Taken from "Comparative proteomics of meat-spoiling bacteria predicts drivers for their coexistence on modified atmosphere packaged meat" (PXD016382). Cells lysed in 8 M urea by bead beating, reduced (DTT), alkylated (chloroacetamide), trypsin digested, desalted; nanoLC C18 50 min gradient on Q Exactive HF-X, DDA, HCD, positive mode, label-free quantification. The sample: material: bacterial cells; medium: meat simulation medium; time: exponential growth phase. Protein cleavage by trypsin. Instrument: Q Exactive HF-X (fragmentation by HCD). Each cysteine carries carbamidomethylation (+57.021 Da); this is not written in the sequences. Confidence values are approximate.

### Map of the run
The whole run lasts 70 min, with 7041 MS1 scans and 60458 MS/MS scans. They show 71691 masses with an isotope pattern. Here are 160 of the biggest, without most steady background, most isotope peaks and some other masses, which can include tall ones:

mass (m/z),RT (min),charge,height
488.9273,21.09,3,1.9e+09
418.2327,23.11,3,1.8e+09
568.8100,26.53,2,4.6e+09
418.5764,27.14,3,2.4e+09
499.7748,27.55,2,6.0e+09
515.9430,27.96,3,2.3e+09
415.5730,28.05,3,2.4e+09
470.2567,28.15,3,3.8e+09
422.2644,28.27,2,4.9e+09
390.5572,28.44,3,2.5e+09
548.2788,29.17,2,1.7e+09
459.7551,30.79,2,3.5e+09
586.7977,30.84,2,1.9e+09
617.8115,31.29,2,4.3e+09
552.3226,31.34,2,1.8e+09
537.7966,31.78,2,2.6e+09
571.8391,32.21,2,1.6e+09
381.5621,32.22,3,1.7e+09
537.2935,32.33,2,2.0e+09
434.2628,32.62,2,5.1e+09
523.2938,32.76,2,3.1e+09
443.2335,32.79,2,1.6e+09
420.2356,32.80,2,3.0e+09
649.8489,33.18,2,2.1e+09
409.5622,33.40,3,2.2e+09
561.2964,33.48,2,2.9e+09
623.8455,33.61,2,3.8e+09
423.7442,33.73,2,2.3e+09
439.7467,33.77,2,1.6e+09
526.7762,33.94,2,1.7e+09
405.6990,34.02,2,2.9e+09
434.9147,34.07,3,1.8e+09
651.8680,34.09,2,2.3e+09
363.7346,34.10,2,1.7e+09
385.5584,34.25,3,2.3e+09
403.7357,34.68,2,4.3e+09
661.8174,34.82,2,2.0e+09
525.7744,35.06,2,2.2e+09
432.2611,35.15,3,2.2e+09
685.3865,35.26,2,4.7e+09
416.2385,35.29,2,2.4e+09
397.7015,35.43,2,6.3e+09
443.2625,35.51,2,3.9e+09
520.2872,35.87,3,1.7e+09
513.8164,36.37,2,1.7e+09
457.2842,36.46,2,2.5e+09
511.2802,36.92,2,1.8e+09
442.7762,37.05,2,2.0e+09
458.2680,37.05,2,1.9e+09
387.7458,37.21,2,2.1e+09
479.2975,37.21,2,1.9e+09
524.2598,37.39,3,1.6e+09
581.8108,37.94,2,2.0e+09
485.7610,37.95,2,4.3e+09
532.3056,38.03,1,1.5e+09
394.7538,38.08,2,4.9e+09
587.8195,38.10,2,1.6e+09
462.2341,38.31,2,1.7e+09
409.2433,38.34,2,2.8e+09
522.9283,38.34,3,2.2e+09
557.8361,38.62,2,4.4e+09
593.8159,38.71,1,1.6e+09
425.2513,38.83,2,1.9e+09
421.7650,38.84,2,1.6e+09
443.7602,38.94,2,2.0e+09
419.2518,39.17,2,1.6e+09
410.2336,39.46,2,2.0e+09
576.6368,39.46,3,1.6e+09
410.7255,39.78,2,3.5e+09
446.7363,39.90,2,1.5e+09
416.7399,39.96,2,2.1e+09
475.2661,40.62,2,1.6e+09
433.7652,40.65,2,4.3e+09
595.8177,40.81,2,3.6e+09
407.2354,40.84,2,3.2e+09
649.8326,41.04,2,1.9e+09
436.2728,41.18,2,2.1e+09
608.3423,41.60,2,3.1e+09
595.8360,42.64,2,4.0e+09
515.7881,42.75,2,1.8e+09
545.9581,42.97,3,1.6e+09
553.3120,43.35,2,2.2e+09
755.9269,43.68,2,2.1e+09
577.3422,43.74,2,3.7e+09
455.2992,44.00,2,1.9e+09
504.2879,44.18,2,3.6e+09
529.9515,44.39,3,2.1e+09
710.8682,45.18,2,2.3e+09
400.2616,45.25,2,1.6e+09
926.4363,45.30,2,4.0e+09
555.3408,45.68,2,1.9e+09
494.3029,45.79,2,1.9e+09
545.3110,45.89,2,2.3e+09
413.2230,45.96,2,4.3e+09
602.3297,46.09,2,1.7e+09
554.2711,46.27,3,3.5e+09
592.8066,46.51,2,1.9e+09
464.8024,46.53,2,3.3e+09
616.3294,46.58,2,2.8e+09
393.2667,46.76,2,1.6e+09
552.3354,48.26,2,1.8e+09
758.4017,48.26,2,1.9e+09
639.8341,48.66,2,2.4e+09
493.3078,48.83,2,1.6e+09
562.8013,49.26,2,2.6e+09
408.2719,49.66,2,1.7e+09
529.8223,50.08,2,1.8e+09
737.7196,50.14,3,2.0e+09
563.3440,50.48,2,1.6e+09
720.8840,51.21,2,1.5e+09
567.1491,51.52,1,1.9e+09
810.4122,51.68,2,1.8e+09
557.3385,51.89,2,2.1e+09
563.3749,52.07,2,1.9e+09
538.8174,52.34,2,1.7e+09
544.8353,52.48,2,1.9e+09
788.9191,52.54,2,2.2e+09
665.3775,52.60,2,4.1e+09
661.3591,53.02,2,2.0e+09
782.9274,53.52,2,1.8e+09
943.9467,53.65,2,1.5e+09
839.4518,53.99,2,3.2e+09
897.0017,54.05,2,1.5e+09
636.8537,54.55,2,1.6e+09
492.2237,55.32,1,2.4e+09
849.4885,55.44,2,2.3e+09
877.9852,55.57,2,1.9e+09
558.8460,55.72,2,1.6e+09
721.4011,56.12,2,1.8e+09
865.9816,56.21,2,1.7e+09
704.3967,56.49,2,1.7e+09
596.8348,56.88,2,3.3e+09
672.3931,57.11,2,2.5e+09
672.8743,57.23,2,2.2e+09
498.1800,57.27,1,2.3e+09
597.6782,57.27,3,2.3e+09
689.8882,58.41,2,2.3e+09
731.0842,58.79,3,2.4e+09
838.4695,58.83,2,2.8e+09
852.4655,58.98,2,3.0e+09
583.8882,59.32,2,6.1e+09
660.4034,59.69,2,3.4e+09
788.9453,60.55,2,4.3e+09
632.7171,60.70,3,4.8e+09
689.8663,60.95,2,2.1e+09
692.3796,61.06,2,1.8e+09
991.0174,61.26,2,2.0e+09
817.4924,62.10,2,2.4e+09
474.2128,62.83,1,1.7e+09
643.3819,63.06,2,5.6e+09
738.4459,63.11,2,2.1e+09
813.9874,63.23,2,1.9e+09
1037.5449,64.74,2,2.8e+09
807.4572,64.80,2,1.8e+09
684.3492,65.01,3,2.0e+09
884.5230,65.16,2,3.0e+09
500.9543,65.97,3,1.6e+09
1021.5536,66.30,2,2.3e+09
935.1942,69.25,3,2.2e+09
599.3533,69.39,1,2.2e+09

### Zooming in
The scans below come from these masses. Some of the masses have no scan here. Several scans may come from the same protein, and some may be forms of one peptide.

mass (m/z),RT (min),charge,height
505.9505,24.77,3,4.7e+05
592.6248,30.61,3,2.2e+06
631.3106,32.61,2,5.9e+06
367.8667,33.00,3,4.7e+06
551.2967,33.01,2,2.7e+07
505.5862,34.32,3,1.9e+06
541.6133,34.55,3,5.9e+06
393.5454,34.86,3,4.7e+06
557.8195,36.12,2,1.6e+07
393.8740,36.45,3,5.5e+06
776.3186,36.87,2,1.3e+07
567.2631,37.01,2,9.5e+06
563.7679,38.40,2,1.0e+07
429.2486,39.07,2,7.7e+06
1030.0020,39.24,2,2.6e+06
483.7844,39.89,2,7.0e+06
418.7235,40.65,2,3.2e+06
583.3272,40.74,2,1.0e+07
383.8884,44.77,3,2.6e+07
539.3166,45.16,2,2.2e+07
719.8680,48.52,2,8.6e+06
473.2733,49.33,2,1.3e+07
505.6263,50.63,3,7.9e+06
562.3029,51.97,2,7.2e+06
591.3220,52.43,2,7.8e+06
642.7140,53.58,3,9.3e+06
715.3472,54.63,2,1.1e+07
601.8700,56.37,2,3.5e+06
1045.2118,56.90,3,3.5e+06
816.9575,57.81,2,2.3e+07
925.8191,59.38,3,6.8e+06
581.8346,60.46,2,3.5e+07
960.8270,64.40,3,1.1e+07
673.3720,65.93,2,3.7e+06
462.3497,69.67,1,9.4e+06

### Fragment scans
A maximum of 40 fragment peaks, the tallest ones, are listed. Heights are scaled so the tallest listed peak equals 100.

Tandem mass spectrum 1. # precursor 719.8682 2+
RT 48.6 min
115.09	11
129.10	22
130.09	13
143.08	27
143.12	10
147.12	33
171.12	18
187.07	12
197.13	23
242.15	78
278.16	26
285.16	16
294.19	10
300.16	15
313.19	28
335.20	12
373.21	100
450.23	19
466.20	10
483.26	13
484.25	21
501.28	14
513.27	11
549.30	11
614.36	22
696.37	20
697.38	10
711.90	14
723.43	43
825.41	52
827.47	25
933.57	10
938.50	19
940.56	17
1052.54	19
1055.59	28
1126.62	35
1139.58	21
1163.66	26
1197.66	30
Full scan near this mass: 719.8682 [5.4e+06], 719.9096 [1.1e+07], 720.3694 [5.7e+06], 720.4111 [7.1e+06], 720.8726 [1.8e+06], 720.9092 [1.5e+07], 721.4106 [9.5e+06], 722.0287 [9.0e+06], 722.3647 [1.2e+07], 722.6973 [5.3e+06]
Labelled peaks: 147.12 -> y1, 335.20 -> y3, 450.23 -> y4, 549.30 -> y5, 696.37 -> y6, 825.41 -> y7, 938.50 -> y8, 1052.54 -> y9, 1139.58 -> y10, 187.07 -> b2, 300.16 -> b3, 129.10 -> y1-H2O, 130.09 -> y1-NH3
Shortlist:
1) ADLSNIEFVDTSK | 0.99
Protein: Uncharacterized protein (CNY62_02905, A0A291BW23)
Probably mixed in: AAVAADLNVLQPEK [z=2] - 143.08 -> b2, 242.15 -> b3, 313.19 -> b4, 373.21 -> y3, 501.28 -> y4, 614.36 -> y5, 827.47 -> y7, 940.56 -> y8, 1055.59 -> y9, 1126.62 -> y10, 1163.66 -> b12, 1197.66 -> y11

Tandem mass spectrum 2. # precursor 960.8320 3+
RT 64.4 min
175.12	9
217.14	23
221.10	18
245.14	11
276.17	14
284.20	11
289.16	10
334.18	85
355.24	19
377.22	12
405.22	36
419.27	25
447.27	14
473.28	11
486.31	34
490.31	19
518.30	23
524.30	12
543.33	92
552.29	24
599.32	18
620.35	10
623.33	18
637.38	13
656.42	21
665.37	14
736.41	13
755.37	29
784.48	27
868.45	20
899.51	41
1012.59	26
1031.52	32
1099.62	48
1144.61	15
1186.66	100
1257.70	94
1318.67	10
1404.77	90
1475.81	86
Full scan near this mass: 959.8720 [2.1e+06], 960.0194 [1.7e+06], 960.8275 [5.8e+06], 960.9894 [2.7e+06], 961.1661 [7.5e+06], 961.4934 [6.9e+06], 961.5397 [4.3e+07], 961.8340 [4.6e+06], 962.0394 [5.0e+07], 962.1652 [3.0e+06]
Labelled peaks: 755.37 -> y6, 868.45 -> y7, 1031.52 -> y8, 1144.61 -> y9, 1318.67 -> y22^2+, 245.14 -> b2, 217.14 -> a2
Shortlist:
1) MLSFSTNEIDKEIEVLYLSEQTYK | 0.60
Protein: Uncharacterized protein (CNY62_02905, A0A291BW23), if the peptide is right
Probably mixed in: YGLIAFASSLDQIGPITR [z=2] - 175.12 -> y1, 221.10 -> b2, 276.17 -> y2, 334.18 -> b3, 447.27 -> b4, 486.31 -> y4, 518.30 -> b5, 543.33 -> y5, 656.42 -> y6, 665.37 -> b6, 736.41 -> b7, 784.48 -> y7, 899.51 -> y8, 1012.59 -> y9, 1099.62 -> y10, 1186.66 -> y11, 1257.70 -> y12, 1404.77 -> y13, 1475.81 -> y14

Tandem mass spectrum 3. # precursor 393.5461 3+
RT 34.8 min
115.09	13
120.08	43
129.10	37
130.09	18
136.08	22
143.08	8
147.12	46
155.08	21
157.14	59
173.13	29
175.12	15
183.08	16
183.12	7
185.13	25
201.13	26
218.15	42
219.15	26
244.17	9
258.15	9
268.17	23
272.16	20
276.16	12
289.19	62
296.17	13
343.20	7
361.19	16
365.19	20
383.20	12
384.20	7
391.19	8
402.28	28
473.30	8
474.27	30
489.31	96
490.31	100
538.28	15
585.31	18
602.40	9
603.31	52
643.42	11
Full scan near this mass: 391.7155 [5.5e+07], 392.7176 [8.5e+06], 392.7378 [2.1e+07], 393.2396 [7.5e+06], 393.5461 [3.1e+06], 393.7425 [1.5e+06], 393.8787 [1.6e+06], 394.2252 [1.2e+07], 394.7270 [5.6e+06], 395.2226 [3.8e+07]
Labelled peaks: 147.12 -> y1, 276.16 -> y2, 391.19 -> y3, 130.09 -> y1-NH3, 258.15 -> y2-H2O, 120.08 -> immonium F
Shortlist:
1) IKNGFDIDEK | 0.90
Protein: Uncharacterized protein (CNY62_02905, A0A291BW23)

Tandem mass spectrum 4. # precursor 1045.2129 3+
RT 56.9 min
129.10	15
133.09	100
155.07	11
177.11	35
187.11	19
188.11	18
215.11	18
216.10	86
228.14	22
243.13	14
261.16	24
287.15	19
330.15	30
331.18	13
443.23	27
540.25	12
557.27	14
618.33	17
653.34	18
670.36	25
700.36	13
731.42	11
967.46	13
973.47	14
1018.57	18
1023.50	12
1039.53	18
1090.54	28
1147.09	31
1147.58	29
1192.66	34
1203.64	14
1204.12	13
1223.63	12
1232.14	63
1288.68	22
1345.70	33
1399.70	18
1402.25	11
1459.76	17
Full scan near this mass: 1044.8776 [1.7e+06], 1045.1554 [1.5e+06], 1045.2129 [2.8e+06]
Labelled peaks: 261.16 -> y2, 618.33 -> y5, 731.42 -> y6, 1018.57 -> y9, 1090.54 -> y19^2+, 1147.09 -> y20^2+, 1203.64 -> y21^2+, 1232.14 -> y22^2+, 1288.68 -> y23^2+, 1345.70 -> y24^2+, 1402.25 -> y25^2+, 216.10 -> b2, 330.15 -> b3, 443.23 -> b4, 557.27 -> b5, 670.36 -> b6, 129.10 -> y1-H2O, 1223.63 -> y22-NH3^2+, 540.25 -> b5-NH3, 653.34 -> b6-NH3, 188.11 -> a2, 187.11 -> VD-CO internal, 215.11 -> VD internal, 228.14 -> NL internal
Shortlist:
1) NTNLNLGLLSEDMKVDELDSSIINKDNK via the M+1 peak | 0.90
Protein: Uncharacterized protein (CNY62_02905, A0A291BW23)

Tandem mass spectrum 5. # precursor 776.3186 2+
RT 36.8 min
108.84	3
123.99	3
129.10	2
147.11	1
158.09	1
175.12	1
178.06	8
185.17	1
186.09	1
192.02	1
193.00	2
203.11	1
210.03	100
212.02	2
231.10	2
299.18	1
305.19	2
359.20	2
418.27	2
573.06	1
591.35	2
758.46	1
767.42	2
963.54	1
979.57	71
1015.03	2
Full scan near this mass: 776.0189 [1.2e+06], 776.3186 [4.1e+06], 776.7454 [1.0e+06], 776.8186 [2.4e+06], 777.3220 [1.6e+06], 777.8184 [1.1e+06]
Labelled peaks: -
Shortlist: no peptide assigned

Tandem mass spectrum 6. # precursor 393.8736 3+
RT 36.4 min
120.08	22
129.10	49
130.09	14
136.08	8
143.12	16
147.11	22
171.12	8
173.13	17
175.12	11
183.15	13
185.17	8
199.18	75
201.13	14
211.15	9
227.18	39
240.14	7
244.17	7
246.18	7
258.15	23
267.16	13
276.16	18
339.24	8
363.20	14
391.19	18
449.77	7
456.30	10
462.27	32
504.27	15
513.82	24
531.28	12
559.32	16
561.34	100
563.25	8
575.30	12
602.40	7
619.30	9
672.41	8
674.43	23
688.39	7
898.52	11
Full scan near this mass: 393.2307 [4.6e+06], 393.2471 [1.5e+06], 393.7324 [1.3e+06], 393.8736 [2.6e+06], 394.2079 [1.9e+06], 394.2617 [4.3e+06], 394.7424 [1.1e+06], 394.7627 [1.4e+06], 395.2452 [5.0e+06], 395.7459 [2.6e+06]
Compared with scan 3, this peptide measures about 0.98 Da heavier. The peaks in common include that scan's y1, y2 and y3.
Labelled peaks: 147.11 -> y1, 276.16 -> y2, 391.19 -> y3, 504.27 -> y4, 619.30 -> y5, 129.10 -> y1-H2O, 130.09 -> y1-NH3, 258.15 -> y2-H2O, 120.08 -> immonium F
Shortlist:
1) IKN[+0.9840]GFDIDEK | 0.90
Protein: Uncharacterized protein (CNY62_02905, A0A291BW23)

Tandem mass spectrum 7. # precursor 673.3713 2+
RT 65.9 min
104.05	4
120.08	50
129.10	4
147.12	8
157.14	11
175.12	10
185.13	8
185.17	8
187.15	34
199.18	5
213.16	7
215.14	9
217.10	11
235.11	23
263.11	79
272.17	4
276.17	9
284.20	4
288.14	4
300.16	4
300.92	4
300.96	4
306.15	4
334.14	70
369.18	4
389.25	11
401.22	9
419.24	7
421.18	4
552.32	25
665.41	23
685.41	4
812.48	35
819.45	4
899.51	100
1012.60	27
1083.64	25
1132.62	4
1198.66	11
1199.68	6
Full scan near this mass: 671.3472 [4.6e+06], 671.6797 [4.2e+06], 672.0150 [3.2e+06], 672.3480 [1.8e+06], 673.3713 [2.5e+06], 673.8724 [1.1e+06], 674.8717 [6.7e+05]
Labelled peaks: 175.12 -> y1, 276.17 -> y2, 389.25 -> y3, 552.32 -> y4, 665.41 -> y5, 812.48 -> y6, 899.51 -> y7, 1012.60 -> y8, 1083.64 -> y9, 1198.66 -> y10, 263.11 -> b2, 334.14 -> b3, 235.11 -> a2, 306.15 -> a3, 157.14 -> AL-CO internal, 185.13 -> AL internal, 187.15 -> LT-CO internal, 215.14 -> LT internal, 272.17 -> ALS internal, 300.16 -> DAL internal, 419.24 -> ALSF internal, 120.08 -> immonium F
Shortlist:
1) FDALSFLYLTR | 0.99
Protein: Homoserine O-acetyltransferase (metX, A0A2X0QEB0)

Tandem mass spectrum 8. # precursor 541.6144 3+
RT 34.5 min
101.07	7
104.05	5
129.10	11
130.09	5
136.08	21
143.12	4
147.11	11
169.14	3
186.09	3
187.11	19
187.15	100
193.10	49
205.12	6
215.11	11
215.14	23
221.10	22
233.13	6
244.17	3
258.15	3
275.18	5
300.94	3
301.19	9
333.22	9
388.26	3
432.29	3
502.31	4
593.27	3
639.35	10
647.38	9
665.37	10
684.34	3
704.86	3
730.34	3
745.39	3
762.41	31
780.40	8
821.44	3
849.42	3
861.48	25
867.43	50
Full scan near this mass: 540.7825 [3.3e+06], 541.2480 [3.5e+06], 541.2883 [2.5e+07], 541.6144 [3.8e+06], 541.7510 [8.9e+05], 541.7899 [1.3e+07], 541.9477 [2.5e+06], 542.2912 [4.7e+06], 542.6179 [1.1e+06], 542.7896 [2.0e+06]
Labelled peaks: 147.11 -> y1, 639.35 -> y10^2+, 704.86 -> y11^2+, 215.11 -> b2, 130.09 -> y1-NH3, 745.39 -> y12-H2O^2+, 730.34 -> b12-NH3^2+, 187.11 -> a2, 104.05 -> immonium M, 136.08 -> immonium Y
Shortlist:
1) DVMPTYYHNNLKK | 0.90
Protein: Uncharacterized protein (CNY62_02905, A0A291BW23)

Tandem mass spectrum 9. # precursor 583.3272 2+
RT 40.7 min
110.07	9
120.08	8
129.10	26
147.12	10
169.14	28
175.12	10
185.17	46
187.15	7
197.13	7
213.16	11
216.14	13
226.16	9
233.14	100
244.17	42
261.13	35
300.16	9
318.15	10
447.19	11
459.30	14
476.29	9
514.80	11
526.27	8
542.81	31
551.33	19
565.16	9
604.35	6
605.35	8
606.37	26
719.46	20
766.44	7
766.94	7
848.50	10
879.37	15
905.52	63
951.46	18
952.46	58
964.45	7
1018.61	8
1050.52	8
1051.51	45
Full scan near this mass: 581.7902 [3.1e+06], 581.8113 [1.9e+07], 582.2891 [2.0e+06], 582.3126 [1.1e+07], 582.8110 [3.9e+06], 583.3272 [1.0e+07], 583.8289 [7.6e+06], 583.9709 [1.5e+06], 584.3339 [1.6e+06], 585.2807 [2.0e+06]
Labelled peaks: 147.12 -> y1, 244.17 -> y2, 459.30 -> y4, 606.37 -> y5, 719.46 -> y6, 848.50 -> y7, 905.52 -> y8, 1018.61 -> y9, 261.13 -> b2, 318.15 -> b3, 129.10 -> y1-H2O, 226.16 -> y2-H2O, 197.13 -> b2-CH4SO, 233.14 -> a2, 551.33 -> p-CH4SO^2+, 216.14 -> SK internal, 300.16 -> LGE internal, 476.29 -> LFSK internal, 120.08 -> immonium F
Shortlist:
1) M[+15.9949]LGELFSKPK | 0.99
Protein: Acetyl-coenzyme A carboxylase carboxyl transferase subunit beta (accD, A0A2X0QC85)

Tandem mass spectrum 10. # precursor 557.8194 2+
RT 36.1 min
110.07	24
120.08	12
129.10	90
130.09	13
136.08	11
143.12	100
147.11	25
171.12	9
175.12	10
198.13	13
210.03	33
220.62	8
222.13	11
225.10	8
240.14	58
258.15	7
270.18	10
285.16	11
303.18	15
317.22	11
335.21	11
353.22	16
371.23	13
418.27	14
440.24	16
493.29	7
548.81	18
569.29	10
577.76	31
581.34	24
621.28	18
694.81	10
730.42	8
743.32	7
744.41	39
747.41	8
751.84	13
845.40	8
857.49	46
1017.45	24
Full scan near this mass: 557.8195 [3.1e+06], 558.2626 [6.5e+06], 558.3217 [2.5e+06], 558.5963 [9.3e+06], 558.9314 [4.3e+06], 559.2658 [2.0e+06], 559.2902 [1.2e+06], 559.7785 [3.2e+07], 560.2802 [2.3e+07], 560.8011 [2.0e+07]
Labelled peaks: 147.11 -> y1, 317.22 -> y3, 418.27 -> y4, 581.34 -> y5, 744.41 -> y6, 857.49 -> y7, 493.29 -> y8^2+, 258.15 -> b2, 371.23 -> b3, 129.10 -> y1-H2O, 130.09 -> y1-NH3, 240.14 -> b2-H2O, 353.22 -> b3-H2O, 548.81 -> p-H2O^2+, 136.08 -> immonium Y
Shortlist:
1) EKLYYTGIK | 0.99
Protein: Uncharacterized protein (CNY62_02905, A0A291BW23)

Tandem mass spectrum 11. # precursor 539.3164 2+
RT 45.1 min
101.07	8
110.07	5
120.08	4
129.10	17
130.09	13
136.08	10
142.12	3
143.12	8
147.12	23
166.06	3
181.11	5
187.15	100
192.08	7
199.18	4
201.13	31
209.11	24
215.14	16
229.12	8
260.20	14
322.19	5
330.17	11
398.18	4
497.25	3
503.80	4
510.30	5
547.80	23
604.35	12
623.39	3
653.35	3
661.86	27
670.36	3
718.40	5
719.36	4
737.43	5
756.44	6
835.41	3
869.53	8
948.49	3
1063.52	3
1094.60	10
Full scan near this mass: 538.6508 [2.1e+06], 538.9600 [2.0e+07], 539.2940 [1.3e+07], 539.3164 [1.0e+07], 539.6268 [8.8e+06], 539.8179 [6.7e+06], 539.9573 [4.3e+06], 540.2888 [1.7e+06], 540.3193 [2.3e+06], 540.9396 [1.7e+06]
Labelled peaks: 147.12 -> y1, 260.20 -> y2, 756.44 -> y6, 869.53 -> y7, 503.80 -> y8^2+, 209.11 -> b2, 322.19 -> b3, 719.36 -> b6, 129.10 -> y1-H2O, 130.09 -> y1-NH3, 181.11 -> a2, 398.18 -> SYF internal, 497.25 -> SYFV internal, 110.07 -> immonium H, 120.08 -> immonium F, 136.08 -> immonium Y
Shortlist:
1) AHISYFVLK | 0.99
Protein: Uncharacterized protein (CNY62_02905, A0A291BW23)

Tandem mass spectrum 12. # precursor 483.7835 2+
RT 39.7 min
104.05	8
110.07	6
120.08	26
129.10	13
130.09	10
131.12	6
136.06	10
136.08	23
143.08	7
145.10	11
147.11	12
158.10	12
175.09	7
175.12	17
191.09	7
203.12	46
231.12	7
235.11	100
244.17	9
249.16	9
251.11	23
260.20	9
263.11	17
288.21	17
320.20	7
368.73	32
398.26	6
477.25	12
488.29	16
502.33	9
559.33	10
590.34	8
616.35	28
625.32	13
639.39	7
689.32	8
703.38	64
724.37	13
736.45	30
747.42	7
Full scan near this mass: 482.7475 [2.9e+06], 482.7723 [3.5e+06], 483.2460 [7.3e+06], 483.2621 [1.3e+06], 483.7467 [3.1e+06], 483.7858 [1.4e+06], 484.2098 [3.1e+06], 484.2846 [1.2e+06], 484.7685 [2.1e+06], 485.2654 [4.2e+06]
Labelled peaks: 147.11 -> y1, 260.20 -> y2, 502.33 -> y4, 639.39 -> y5, 320.20 -> y5^2+, 736.45 -> y6, 368.73 -> y6^2+, 231.12 -> b2, 129.10 -> y1-H2O, 130.09 -> y1-NH3, 203.12 -> a2, 477.25 -> PHIE internal, 590.34 -> PHIEI internal, 104.05 -> immonium M, 110.07 -> immonium H
Shortlist:
1) MVPHIEIK | 0.99
Protein: Uncharacterized protein (CNY62_02905, A0A291BW23)
Probably mixed in: DFSGAAELR [z=2] - 175.12 -> y1, 263.11 -> b2, 288.21 -> y2, 488.29 -> y4, 559.33 -> y5, 616.35 -> y6, 703.38 -> y7

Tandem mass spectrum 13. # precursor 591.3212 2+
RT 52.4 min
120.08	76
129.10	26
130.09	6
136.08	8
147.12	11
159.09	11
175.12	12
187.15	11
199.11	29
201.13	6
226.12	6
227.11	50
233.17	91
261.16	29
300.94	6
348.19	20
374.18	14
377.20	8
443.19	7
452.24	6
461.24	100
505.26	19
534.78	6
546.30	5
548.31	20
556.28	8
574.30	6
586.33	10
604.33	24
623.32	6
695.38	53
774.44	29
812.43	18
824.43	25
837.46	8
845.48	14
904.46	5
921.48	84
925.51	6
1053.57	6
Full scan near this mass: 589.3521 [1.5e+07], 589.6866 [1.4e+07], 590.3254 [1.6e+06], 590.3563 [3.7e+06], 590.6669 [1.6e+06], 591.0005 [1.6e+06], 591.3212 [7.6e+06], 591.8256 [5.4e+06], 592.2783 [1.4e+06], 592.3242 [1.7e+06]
Labelled peaks: 147.12 -> y1, 348.19 -> y3, 548.31 -> y5, 695.38 -> y6, 824.43 -> y7, 461.24 -> y8^2+, 534.78 -> y9^2+, 261.16 -> b2, 921.48 -> b8, 129.10 -> y1-H2O, 130.09 -> y1-NH3, 904.46 -> y8-NH3, 452.24 -> y8-H2O^2+, 233.17 -> a2, 199.11 -> PE-CO internal, 201.13 -> SI internal, 227.11 -> PE internal, 374.18 -> FPE internal, 574.30 -> PEFSI internal, 120.08 -> immonium F
Shortlist:
1) IFPEFSISNK | 0.99
Protein: Uncharacterized protein (CNY62_02905, A0A291BW23)

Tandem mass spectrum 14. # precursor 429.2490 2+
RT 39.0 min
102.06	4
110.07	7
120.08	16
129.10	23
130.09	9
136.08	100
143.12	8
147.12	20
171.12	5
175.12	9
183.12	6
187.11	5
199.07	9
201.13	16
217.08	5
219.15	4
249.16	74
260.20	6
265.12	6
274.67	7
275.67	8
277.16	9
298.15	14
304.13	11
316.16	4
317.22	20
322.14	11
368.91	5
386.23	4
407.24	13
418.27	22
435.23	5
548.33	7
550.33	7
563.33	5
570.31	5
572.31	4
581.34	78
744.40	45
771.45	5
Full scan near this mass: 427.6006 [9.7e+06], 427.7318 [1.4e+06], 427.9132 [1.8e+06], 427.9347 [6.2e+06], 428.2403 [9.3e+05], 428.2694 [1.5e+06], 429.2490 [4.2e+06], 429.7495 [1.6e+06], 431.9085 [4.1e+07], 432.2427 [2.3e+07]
Against scan 10, the neutral mass is about 257.14 Da lighter. The peaks in common include that scan's y1, y3, y4, y5 and y6.
Labelled peaks: 147.12 -> y1, 260.20 -> y2, 317.22 -> y3, 418.27 -> y4, 581.34 -> y5, 744.40 -> y6, 277.16 -> b2, 129.10 -> y1-H2O, 130.09 -> y1-NH3, 201.13 -> y4-NH3^2+, 563.33 -> y5-H2O, 249.16 -> a2, 143.12 -> GI-CO internal, 171.12 -> GI internal, 265.12 -> YT internal, 304.13 -> YTG-H2O internal, 322.14 -> YTG internal, 435.23 -> YTGI internal, 136.08 -> immonium Y
Shortlist:
1) LYYTGIK | 0.99
Protein: Uncharacterized protein (CNY62_02905, A0A291BW23)

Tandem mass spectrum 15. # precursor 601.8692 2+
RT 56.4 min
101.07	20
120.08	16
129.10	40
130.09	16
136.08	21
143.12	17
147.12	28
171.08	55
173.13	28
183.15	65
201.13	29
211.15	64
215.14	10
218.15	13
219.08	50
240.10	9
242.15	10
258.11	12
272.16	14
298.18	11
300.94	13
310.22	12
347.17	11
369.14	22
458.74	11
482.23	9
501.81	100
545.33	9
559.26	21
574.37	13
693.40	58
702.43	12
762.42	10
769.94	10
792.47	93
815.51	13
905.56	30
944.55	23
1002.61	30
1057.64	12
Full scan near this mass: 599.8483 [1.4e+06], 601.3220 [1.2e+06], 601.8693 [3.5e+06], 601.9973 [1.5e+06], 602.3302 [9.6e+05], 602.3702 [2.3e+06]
Labelled peaks: 147.12 -> y1, 218.15 -> y2, 693.40 -> y6, 792.47 -> y7, 905.56 -> y8, 1002.61 -> y9, 501.81 -> y9^2+, 545.33 -> y10^2+, 201.13 -> b2, 298.18 -> b3, 129.10 -> y1-H2O, 130.09 -> y1-NH3, 173.13 -> a2, 183.15 -> PL-CO internal, 211.15 -> PL internal, 310.22 -> PLV internal, 101.07 -> immonium Q, 120.08 -> immonium F
Shortlist:
1) ISPLVSQFLAK | 0.99
Protein: Homoserine O-acetyltransferase (metX, A0A2X0QEB0)
Probably mixed in: DMQEQLIELQADLKK [z=3] - 574.37 -> y5, 702.43 -> y6, 815.51 -> y7, 944.55 -> y8, 1057.64 -> y9

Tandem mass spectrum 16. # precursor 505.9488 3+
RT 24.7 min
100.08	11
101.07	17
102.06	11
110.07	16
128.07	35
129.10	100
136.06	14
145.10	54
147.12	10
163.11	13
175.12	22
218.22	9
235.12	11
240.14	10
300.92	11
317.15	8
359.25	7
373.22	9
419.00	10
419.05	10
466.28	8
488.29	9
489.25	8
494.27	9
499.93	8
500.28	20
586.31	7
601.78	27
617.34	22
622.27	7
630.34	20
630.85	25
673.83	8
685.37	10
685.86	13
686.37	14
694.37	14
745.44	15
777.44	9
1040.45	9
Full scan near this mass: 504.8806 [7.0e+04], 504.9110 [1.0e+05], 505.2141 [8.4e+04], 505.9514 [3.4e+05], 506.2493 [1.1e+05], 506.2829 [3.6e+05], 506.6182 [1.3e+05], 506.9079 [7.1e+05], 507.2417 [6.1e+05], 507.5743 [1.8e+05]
Labelled peaks: -
Shortlist: unassigned

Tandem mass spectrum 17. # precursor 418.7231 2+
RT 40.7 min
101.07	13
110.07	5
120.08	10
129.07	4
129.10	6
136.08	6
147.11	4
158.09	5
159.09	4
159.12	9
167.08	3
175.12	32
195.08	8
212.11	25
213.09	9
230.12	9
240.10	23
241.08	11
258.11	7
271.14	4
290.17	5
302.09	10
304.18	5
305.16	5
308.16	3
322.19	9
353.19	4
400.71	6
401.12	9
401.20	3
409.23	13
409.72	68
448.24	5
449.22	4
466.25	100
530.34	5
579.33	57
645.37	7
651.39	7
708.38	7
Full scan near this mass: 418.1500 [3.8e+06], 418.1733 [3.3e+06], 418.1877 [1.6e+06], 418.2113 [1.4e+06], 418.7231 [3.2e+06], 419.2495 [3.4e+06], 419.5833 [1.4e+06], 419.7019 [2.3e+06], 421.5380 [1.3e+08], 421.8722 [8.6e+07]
Labelled peaks: -
Shortlist: not identified

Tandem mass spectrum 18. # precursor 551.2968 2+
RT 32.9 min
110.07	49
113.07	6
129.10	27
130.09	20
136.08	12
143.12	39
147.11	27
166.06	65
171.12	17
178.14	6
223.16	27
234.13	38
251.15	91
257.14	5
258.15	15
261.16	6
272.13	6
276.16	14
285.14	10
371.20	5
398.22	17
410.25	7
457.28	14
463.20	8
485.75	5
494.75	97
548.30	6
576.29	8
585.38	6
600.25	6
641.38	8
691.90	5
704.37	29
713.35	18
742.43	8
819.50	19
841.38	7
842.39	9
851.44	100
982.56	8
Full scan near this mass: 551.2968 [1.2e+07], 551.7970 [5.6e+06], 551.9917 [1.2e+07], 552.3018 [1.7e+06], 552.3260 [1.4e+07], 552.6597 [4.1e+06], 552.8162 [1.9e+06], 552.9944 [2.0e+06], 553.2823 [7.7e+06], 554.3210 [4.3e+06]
Labelled peaks: 147.11 -> y1, 276.16 -> y2, 704.37 -> y6, 851.44 -> y7, 494.75 -> y8^2+, 251.15 -> b2, 398.22 -> b3, 713.35 -> b6, 129.10 -> y1-H2O, 130.09 -> y1-NH3, 258.15 -> y2-H2O, 485.75 -> y8-H2O^2+, 234.13 -> b4-H2O^2+, 223.16 -> a2, 257.14 -> HF-CO internal, 285.14 -> HF internal, 463.20 -> FSNN internal, 110.07 -> immonium H
Shortlist:
1) IHFSNNIEK | 0.99
Protein: Uncharacterized protein (CNY62_02905, A0A291BW23)

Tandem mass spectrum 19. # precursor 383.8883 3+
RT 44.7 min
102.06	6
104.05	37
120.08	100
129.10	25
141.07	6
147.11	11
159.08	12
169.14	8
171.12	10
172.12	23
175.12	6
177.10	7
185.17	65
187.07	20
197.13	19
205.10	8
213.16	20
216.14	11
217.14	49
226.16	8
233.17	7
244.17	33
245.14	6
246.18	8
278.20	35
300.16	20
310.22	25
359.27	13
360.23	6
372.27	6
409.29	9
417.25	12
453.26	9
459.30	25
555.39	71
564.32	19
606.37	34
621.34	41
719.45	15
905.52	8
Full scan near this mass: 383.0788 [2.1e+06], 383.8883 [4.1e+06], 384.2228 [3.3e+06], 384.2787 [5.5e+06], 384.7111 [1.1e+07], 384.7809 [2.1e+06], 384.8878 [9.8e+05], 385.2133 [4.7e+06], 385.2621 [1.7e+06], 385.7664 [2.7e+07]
Against scan 9, the neutral mass is about 16.00 Da lighter. The peaks in common include that scan's y1, y2, y4, y5, y6 and y8. Moved by the same mass: scan 9's b2 to 245.14.
Labelled peaks: 147.11 -> y1, 244.17 -> y2, 372.27 -> y3, 459.30 -> y4, 606.37 -> y5, 719.45 -> y6, 360.23 -> y6^2+, 905.52 -> y8, 453.26 -> y8^2+, 245.14 -> b2, 129.10 -> y1-H2O, 226.16 -> y2-H2O, 217.14 -> a2, 300.16 -> LGE internal, 102.06 -> immonium E, 104.05 -> immonium M, 120.08 -> immonium F
Shortlist:
1) MLGELFSKPK | 0.99
Protein: Acetyl-coenzyme A carboxylase carboxyl transferase subunit beta (accD, A0A2X0QC85)

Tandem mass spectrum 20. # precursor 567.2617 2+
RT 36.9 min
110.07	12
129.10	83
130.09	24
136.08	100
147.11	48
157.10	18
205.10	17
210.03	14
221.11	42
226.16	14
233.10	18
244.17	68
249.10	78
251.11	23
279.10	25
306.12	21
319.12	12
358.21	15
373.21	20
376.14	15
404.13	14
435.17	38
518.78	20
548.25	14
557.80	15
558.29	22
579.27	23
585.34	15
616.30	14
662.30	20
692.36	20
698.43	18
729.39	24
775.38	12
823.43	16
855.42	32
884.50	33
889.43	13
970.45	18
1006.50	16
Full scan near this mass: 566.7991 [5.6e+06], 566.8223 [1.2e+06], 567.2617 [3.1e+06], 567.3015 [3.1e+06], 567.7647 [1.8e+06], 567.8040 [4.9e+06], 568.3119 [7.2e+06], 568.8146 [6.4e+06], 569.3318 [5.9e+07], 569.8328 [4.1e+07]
Labelled peaks: 147.11 -> y1, 579.27 -> y5, 692.36 -> y6, 855.42 -> y7, 970.45 -> y8, 279.10 -> b2, 129.10 -> y1-H2O, 130.09 -> y1-NH3, 251.11 -> a2, 136.08 -> immonium Y
Shortlist:
1) YDYLEDTSK | 0.99
Protein: Uncharacterized protein (CNY62_02905, A0A291BW23)

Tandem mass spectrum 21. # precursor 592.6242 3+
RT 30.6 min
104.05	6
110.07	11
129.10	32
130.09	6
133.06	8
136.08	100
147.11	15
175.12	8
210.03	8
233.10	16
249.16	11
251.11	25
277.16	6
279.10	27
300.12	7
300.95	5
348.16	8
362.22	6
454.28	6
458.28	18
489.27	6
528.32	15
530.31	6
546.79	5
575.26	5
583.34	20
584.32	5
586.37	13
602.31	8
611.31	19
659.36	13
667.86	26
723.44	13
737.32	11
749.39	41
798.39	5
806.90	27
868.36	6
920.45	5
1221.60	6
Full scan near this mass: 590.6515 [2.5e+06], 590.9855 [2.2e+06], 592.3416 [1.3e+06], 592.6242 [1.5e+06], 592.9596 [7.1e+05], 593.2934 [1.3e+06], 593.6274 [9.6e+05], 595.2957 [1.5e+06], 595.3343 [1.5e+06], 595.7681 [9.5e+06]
Against scan 20, this peptide measures about 642.34 Da heavier. The peaks in common include that scan's b2 and y1. Shifted by that mass: scan 20's y5 to 1221.60 (y10 here).
Labelled peaks: 147.11 -> y1, 489.27 -> y8^2+, 546.79 -> y9^2+, 1221.60 -> y10, 611.31 -> y10^2+, 667.86 -> y11^2+, 749.39 -> y12^2+, 806.90 -> y13^2+, 279.10 -> b2, 129.10 -> y1-H2O, 130.09 -> y1-NH3, 602.31 -> y10-H2O^2+, 798.39 -> y13-NH3^2+, 251.11 -> a2, 249.16 -> YL-CO internal, 277.16 -> YL internal, 136.08 -> immonium Y
Shortlist:
1) YDYLEDTSKKEQEK | 0.99
Protein: Uncharacterized protein (CNY62_02905, A0A291BW23)
Probably mixed in: EFALHKPVSR [z=2] - 175.12 -> y1, 348.16 -> b3, 458.28 -> y4, 586.37 -> y5, 723.44 -> y6

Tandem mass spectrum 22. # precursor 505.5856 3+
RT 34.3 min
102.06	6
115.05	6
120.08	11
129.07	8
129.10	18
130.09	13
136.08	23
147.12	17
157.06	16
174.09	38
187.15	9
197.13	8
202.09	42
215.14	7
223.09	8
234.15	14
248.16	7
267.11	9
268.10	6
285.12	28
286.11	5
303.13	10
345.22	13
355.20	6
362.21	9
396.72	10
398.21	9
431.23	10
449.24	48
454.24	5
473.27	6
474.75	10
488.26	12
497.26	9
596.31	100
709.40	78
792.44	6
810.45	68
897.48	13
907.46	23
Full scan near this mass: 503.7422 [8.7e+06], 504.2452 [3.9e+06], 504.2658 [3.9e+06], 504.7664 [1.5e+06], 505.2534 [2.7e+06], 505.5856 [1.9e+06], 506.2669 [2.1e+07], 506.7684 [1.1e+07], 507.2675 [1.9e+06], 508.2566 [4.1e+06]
Labelled peaks: 147.12 -> y1, 248.16 -> y2, 345.22 -> y3, 130.09 -> y1-NH3, 136.08 -> immonium Y
Shortlist:
1) TTGKEYYYYPTK via the M+1 peak | 0.45
Protein: Uncharacterized protein (CNY62_02905, A0A291BW23), if the peptide is right

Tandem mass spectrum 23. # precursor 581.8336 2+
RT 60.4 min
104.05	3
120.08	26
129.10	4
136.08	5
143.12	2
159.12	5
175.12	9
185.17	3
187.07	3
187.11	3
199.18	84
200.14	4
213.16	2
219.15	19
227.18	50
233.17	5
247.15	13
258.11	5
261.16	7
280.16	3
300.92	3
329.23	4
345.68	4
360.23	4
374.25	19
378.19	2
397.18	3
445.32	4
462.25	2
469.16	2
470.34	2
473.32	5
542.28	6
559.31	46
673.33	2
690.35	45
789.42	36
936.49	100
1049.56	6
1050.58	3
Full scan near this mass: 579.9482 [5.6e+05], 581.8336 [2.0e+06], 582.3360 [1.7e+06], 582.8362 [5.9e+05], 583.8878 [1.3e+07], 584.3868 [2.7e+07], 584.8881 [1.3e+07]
Labelled peaks: 175.12 -> y1, 462.25 -> y3, 559.31 -> y4, 280.16 -> y4^2+, 690.35 -> y5, 345.68 -> y5^2+, 789.42 -> y6, 936.49 -> y7, 227.18 -> b2, 374.25 -> b3, 473.32 -> b4, 542.28 -> y4-NH3, 199.18 -> a2, 445.32 -> a4, 219.15 -> FV-CO internal, 233.17 -> IF-CO internal, 247.15 -> FV internal, 261.16 -> IF internal, 360.23 -> IFV internal, 378.19 -> FVM internal, 104.05 -> immonium M, 120.08 -> immonium F
Shortlist:
1) IIFVMPTWR | 0.99
Protein: Uncharacterized protein (CNY62_02905, A0A291BW23)

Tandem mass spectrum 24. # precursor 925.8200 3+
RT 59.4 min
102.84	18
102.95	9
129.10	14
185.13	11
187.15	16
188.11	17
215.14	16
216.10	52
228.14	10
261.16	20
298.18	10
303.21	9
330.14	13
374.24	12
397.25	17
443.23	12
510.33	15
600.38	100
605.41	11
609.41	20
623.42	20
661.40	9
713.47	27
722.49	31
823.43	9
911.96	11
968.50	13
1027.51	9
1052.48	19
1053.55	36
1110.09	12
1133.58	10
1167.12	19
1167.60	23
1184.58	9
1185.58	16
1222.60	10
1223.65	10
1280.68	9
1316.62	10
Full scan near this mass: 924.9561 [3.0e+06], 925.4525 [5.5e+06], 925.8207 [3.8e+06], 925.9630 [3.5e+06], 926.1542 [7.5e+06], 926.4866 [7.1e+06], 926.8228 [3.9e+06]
Labelled peaks: 261.16 -> y2, 374.24 -> y3, 661.40 -> y6, 1133.58 -> y10, 911.96 -> y16^2+, 968.50 -> y17^2+, 1053.55 -> y19^2+, 1110.09 -> y20^2+, 1167.12 -> y21^2+, 1223.65 -> y22^2+, 1280.68 -> y23^2+, 216.10 -> b2, 330.14 -> b3, 443.23 -> b4, 129.10 -> y1-H2O, 188.11 -> a2
Shortlist:
1) NTNLNLGLLSEDMKVDELDSSIINK | 0.90
Protein: Uncharacterized protein (CNY62_02905, A0A291BW23)

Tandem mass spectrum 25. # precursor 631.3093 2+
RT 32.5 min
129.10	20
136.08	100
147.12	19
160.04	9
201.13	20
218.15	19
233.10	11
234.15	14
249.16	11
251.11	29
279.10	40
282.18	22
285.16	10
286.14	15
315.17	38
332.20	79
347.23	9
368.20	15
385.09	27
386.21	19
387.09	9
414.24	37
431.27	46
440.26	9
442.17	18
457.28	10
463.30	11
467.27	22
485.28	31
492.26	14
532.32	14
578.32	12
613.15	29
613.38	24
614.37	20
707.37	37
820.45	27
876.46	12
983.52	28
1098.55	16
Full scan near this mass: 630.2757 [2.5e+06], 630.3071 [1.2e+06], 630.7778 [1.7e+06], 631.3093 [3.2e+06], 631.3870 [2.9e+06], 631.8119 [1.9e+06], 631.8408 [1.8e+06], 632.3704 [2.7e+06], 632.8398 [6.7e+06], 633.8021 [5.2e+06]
Relative to scan 20, the neutral mass is about 128.10 Da heavier. Shared peaks include scan 20's b2 and y1. Moved by the same mass: scan 20's y5 to 707.37 (y6 here), y6 to 820.45 (y7 here), y7 to 983.52 (y8 here), y8 to 1098.55 (y9 here).
Labelled peaks: 147.12 -> y1, 463.30 -> y4, 578.32 -> y5, 707.37 -> y6, 820.45 -> y7, 983.52 -> y8, 492.26 -> y8^2+, 1098.55 -> y9, 279.10 -> b2, 442.17 -> b3, 129.10 -> y1-H2O, 251.11 -> a2, 136.08 -> immonium Y
Shortlist:
1) YDYLEDTSKK | 0.99
Protein: Uncharacterized protein (CNY62_02905, A0A291BW23)

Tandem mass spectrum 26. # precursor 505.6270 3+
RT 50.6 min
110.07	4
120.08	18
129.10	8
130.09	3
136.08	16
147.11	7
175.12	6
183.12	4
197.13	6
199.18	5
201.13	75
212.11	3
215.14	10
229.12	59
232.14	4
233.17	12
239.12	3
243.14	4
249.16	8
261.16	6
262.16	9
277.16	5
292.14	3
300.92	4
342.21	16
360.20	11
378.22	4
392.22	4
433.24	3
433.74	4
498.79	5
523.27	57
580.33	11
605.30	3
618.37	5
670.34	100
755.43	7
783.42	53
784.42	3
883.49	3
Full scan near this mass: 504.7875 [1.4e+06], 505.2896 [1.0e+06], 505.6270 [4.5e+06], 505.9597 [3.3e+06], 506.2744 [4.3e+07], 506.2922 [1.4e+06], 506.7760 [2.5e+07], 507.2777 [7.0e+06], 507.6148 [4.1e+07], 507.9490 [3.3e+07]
Labelled peaks: 147.11 -> y1, 618.37 -> y6, 755.43 -> y7, 378.22 -> y7^2+, 883.49 -> y8, 498.79 -> y9^2+, 580.33 -> y10^2+, 243.14 -> b2, 129.10 -> y1-H2O, 130.09 -> y1-NH3, 433.74 -> y8-NH3^2+, 215.14 -> a2, 110.07 -> immonium H, 136.08 -> immonium Y
Shortlist:
1) ELIYLQHGIVAMK | 0.90
Protein: Uncharacterized protein (CNY62_02905, A0A291BW23)
Probably mixed in: DLLFYQGR [z=2] - 175.12 -> y1, 229.12 -> b2, 232.14 -> y2, 342.21 -> b3, 360.20 -> y3, 523.27 -> y4, 670.34 -> y5, 783.42 -> y6

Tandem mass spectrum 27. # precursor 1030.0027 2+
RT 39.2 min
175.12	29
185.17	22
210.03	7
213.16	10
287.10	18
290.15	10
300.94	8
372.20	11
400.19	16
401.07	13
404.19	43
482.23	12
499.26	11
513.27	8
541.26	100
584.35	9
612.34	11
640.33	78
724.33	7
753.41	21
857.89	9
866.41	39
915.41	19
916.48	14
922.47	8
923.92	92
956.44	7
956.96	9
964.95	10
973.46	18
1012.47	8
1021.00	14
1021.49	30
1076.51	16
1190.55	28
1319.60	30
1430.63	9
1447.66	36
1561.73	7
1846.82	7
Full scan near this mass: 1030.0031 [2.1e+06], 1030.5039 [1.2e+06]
Labelled peaks: -
Shortlist: no confident match

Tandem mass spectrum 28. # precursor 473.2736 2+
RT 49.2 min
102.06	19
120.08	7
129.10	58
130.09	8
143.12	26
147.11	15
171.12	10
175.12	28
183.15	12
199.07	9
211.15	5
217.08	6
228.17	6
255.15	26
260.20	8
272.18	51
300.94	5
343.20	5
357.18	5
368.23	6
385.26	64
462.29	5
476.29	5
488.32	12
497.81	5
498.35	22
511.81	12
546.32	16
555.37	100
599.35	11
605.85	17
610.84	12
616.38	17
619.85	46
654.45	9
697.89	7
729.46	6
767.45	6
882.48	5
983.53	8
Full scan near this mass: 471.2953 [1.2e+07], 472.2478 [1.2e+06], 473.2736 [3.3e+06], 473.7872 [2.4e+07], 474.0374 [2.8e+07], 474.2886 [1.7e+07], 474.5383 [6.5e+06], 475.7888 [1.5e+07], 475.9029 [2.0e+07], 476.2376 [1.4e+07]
Labelled peaks: 147.11 -> y1, 260.20 -> y2, 488.32 -> y4, 616.38 -> y5, 729.46 -> y6, 217.08 -> b2, 129.10 -> y1-H2O, 130.09 -> y1-NH3, 599.35 -> y5-NH3, 199.07 -> b2-H2O, 102.06 -> a1
Shortlist:
1) ESIQDLIK | 0.99
Protein: Uncharacterized protein (CNY62_02905, A0A291BW23)
Probably mixed in: KVDEIRPLASEVGILPR [z=4] - 175.12 -> y1, 228.17 -> b2, 272.18 -> y2, 343.20 -> b3, 385.26 -> y3, 498.35 -> y4, 555.37 -> y5

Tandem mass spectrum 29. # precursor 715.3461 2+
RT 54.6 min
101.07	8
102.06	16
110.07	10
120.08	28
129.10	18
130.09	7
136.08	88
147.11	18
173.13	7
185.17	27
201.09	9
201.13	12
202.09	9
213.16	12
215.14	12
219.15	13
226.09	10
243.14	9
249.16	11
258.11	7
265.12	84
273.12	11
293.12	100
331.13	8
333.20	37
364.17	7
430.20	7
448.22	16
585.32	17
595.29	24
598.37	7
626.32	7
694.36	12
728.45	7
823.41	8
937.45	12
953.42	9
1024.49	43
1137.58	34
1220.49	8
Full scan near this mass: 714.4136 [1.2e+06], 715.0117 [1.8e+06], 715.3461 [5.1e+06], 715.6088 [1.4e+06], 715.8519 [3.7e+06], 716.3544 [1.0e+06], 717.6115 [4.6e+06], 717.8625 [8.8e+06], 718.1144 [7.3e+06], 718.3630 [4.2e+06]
Labelled peaks: 147.11 -> y1, 333.20 -> y2, 448.22 -> y3, 595.29 -> y4, 694.36 -> y5, 823.41 -> y6, 937.45 -> y7, 1024.49 -> y8, 1137.58 -> y9, 293.12 -> b2, 129.10 -> y1-H2O, 130.09 -> y1-NH3, 265.12 -> a2, 173.13 -> IS-CO internal, 201.13 -> IS internal, 215.14 -> EI-CO internal, 243.14 -> EI internal, 331.13 -> SNE internal, 430.20 -> SNEV internal, 102.06 -> immonium E, 120.08 -> immonium F, 136.08 -> immonium Y
Shortlist:
1) YEISNEVFDWK | 0.99
Protein: Uncharacterized protein (CNY62_02905, A0A291BW23)

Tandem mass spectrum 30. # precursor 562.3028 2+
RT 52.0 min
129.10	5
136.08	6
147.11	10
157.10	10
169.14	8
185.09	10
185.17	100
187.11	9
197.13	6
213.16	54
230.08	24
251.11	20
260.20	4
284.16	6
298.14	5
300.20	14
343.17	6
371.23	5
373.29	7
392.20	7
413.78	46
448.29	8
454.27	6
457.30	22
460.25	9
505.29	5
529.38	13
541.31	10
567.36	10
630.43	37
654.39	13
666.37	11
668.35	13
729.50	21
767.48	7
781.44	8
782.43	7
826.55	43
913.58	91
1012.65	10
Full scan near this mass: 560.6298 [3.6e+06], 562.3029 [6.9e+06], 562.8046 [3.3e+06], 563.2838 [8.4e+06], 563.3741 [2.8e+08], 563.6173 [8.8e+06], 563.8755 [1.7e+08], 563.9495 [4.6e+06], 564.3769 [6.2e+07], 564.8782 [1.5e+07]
Labelled peaks: 147.11 -> y1, 392.20 -> y3, 505.29 -> y4, 668.35 -> y5, 781.44 -> y6, 230.08 -> b2, 343.17 -> b3, 129.10 -> y1-H2O, 136.08 -> immonium Y
Shortlist:
1) DNLLYINMK | 0.90
Protein: Uncharacterized protein (CNY62_02905, A0A291BW23)

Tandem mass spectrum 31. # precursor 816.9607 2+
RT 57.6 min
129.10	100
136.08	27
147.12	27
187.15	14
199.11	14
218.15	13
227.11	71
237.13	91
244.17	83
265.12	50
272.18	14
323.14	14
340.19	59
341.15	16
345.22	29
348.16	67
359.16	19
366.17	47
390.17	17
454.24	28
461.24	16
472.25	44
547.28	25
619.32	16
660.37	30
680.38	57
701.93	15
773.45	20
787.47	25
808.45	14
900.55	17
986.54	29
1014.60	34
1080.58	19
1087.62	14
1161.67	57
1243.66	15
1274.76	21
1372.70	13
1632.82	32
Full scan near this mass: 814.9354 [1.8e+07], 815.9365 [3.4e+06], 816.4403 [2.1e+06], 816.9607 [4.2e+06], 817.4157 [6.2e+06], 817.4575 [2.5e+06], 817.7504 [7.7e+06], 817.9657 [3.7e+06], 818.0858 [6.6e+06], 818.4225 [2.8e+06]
Labelled peaks: 147.12 -> y1, 244.17 -> y2, 345.22 -> y3, 787.47 -> y7, 900.55 -> y8, 1014.60 -> y9, 1161.67 -> y10, 1274.76 -> y11, 701.93 -> y12^2+, 359.16 -> b3, 472.25 -> b4, 619.32 -> b5, 129.10 -> y1-H2O, 341.15 -> b3-H2O, 454.24 -> b4-H2O, 808.45 -> p-NH3^2+
Shortlist:
1) DDKLFNLSLEITPK | 0.99
Protein: Uncharacterized protein (CNY62_02905, A0A291BW23)

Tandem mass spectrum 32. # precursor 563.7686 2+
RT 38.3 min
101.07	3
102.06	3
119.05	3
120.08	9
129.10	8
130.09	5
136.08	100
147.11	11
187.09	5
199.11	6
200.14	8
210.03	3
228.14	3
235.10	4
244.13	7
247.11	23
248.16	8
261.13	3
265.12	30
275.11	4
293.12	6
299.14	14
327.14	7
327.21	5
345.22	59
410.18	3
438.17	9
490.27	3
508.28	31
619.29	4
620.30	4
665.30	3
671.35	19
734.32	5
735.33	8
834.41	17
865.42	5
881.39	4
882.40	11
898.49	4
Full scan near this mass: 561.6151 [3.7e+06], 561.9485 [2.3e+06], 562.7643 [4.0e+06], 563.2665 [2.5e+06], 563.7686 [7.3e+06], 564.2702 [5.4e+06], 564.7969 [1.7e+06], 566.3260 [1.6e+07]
Labelled peaks: 147.11 -> y1, 248.16 -> y2, 345.22 -> y3, 508.28 -> y4, 671.35 -> y5, 834.41 -> y6, 293.12 -> b2, 129.10 -> y1-H2O, 130.09 -> y1-NH3, 327.21 -> y3-H2O, 490.27 -> y4-H2O, 275.11 -> b2-H2O, 438.17 -> b3-H2O, 102.06 -> a1, 265.12 -> a2, 199.11 -> PT internal, 261.13 -> YP internal, 299.14 -> YY-CO internal, 327.14 -> YY internal, 136.08 -> immonium Y
Shortlist:
1) EYYYYPTK | 0.99
Protein: Uncharacterized protein (CNY62_02905, A0A291BW23)

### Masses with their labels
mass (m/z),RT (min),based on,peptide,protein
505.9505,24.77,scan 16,unknown,-
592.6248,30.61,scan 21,YDYLEDTSKKEQEK,Uncharacterized protein (A0A291BW23)
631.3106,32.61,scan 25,YDYLEDTSKK,Uncharacterized protein (A0A291BW23)
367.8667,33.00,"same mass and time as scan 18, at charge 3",IHFSNNIEK,Uncharacterized protein (A0A291BW23)
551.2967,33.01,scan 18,IHFSNNIEK,Uncharacterized protein (A0A291BW23)
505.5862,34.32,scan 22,TTGKEYYYYPTK via the M+1 peak (only a guess),"Uncharacterized protein (A0A291BW23), if the peptide is right"
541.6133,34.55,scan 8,DVMPTYYHNNLKK,Uncharacterized protein (A0A291BW23)
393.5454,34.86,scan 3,IKNGFDIDEK,Uncharacterized protein (A0A291BW23)
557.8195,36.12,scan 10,EKLYYTGIK,Uncharacterized protein (A0A291BW23)
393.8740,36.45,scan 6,IKN[+0.9840]GFDIDEK,Uncharacterized protein (A0A291BW23)
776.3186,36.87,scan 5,unknown,-
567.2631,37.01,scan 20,YDYLEDTSK,Uncharacterized protein (A0A291BW23)
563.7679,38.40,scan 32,EYYYYPTK,Uncharacterized protein (A0A291BW23)
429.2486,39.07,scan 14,LYYTGIK,Uncharacterized protein (A0A291BW23)
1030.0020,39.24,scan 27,unknown,-
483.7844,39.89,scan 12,MVPHIEIK,Uncharacterized protein (A0A291BW23)
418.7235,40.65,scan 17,unknown,-
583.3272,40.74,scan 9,M[+15.9949]LGELFSKPK,accD
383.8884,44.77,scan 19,MLGELFSKPK,accD
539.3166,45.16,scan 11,AHISYFVLK,Uncharacterized protein (A0A291BW23)
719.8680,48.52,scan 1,ADLSNIEFVDTSK,Uncharacterized protein (A0A291BW23)
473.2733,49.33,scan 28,ESIQDLIK,Uncharacterized protein (A0A291BW23)
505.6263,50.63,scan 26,ELIYLQHGIVAMK,Uncharacterized protein (A0A291BW23)
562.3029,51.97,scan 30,DNLLYINMK,Uncharacterized protein (A0A291BW23)
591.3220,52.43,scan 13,IFPEFSISNK,Uncharacterized protein (A0A291BW23)
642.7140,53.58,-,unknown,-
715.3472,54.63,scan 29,YEISNEVFDWK,Uncharacterized protein (A0A291BW23)
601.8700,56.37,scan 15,ISPLVSQFLAK,metX
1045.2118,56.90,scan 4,NTNLNLGLLSEDMKVDELDSSIINKDNK via the M+1 peak,Uncharacterized protein (A0A291BW23)
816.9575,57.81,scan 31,DDKLFNLSLEITPK,Uncharacterized protein (A0A291BW23)
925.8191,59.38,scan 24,NTNLNLGLLSEDMKVDELDSSIINK,Uncharacterized protein (A0A291BW23)
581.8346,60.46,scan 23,IIFVMPTWR,Uncharacterized protein (A0A291BW23)
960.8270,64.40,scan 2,MLSFSTNEIDKEIEVLYLSEQTYK (uncertain),"Uncharacterized protein (A0A291BW23), if the peptide is right"
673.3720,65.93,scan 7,FDALSFLYLTR,metX
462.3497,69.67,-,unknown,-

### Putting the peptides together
- Scans 1, 3, 4, 6, 8, 10, 11, 12, 13, 14, 18, 20, 21, 23, 24, 25, 26, 28, 29, 30, 31 and 32: 21 peptides of Uncharacterized protein (CNY62_02905, A0A291BW23). These scans cover residues 72-80, 138-146, 156-164, 263-271, 278-285, 519-546, 598-607, 706-719, 752-762, 860-872, 876-888, 934-956, 997-1004, 1013-1033 and 1099-1108 of its 1141 residues. Scans 2 and 22 may belong here too.
- Scans 7 and 15: 2 peptides of Homoserine O-acetyltransferase (metX, A0A2X0QEB0). These scans cover residues 264-274 and 349-359 of its 367 residues.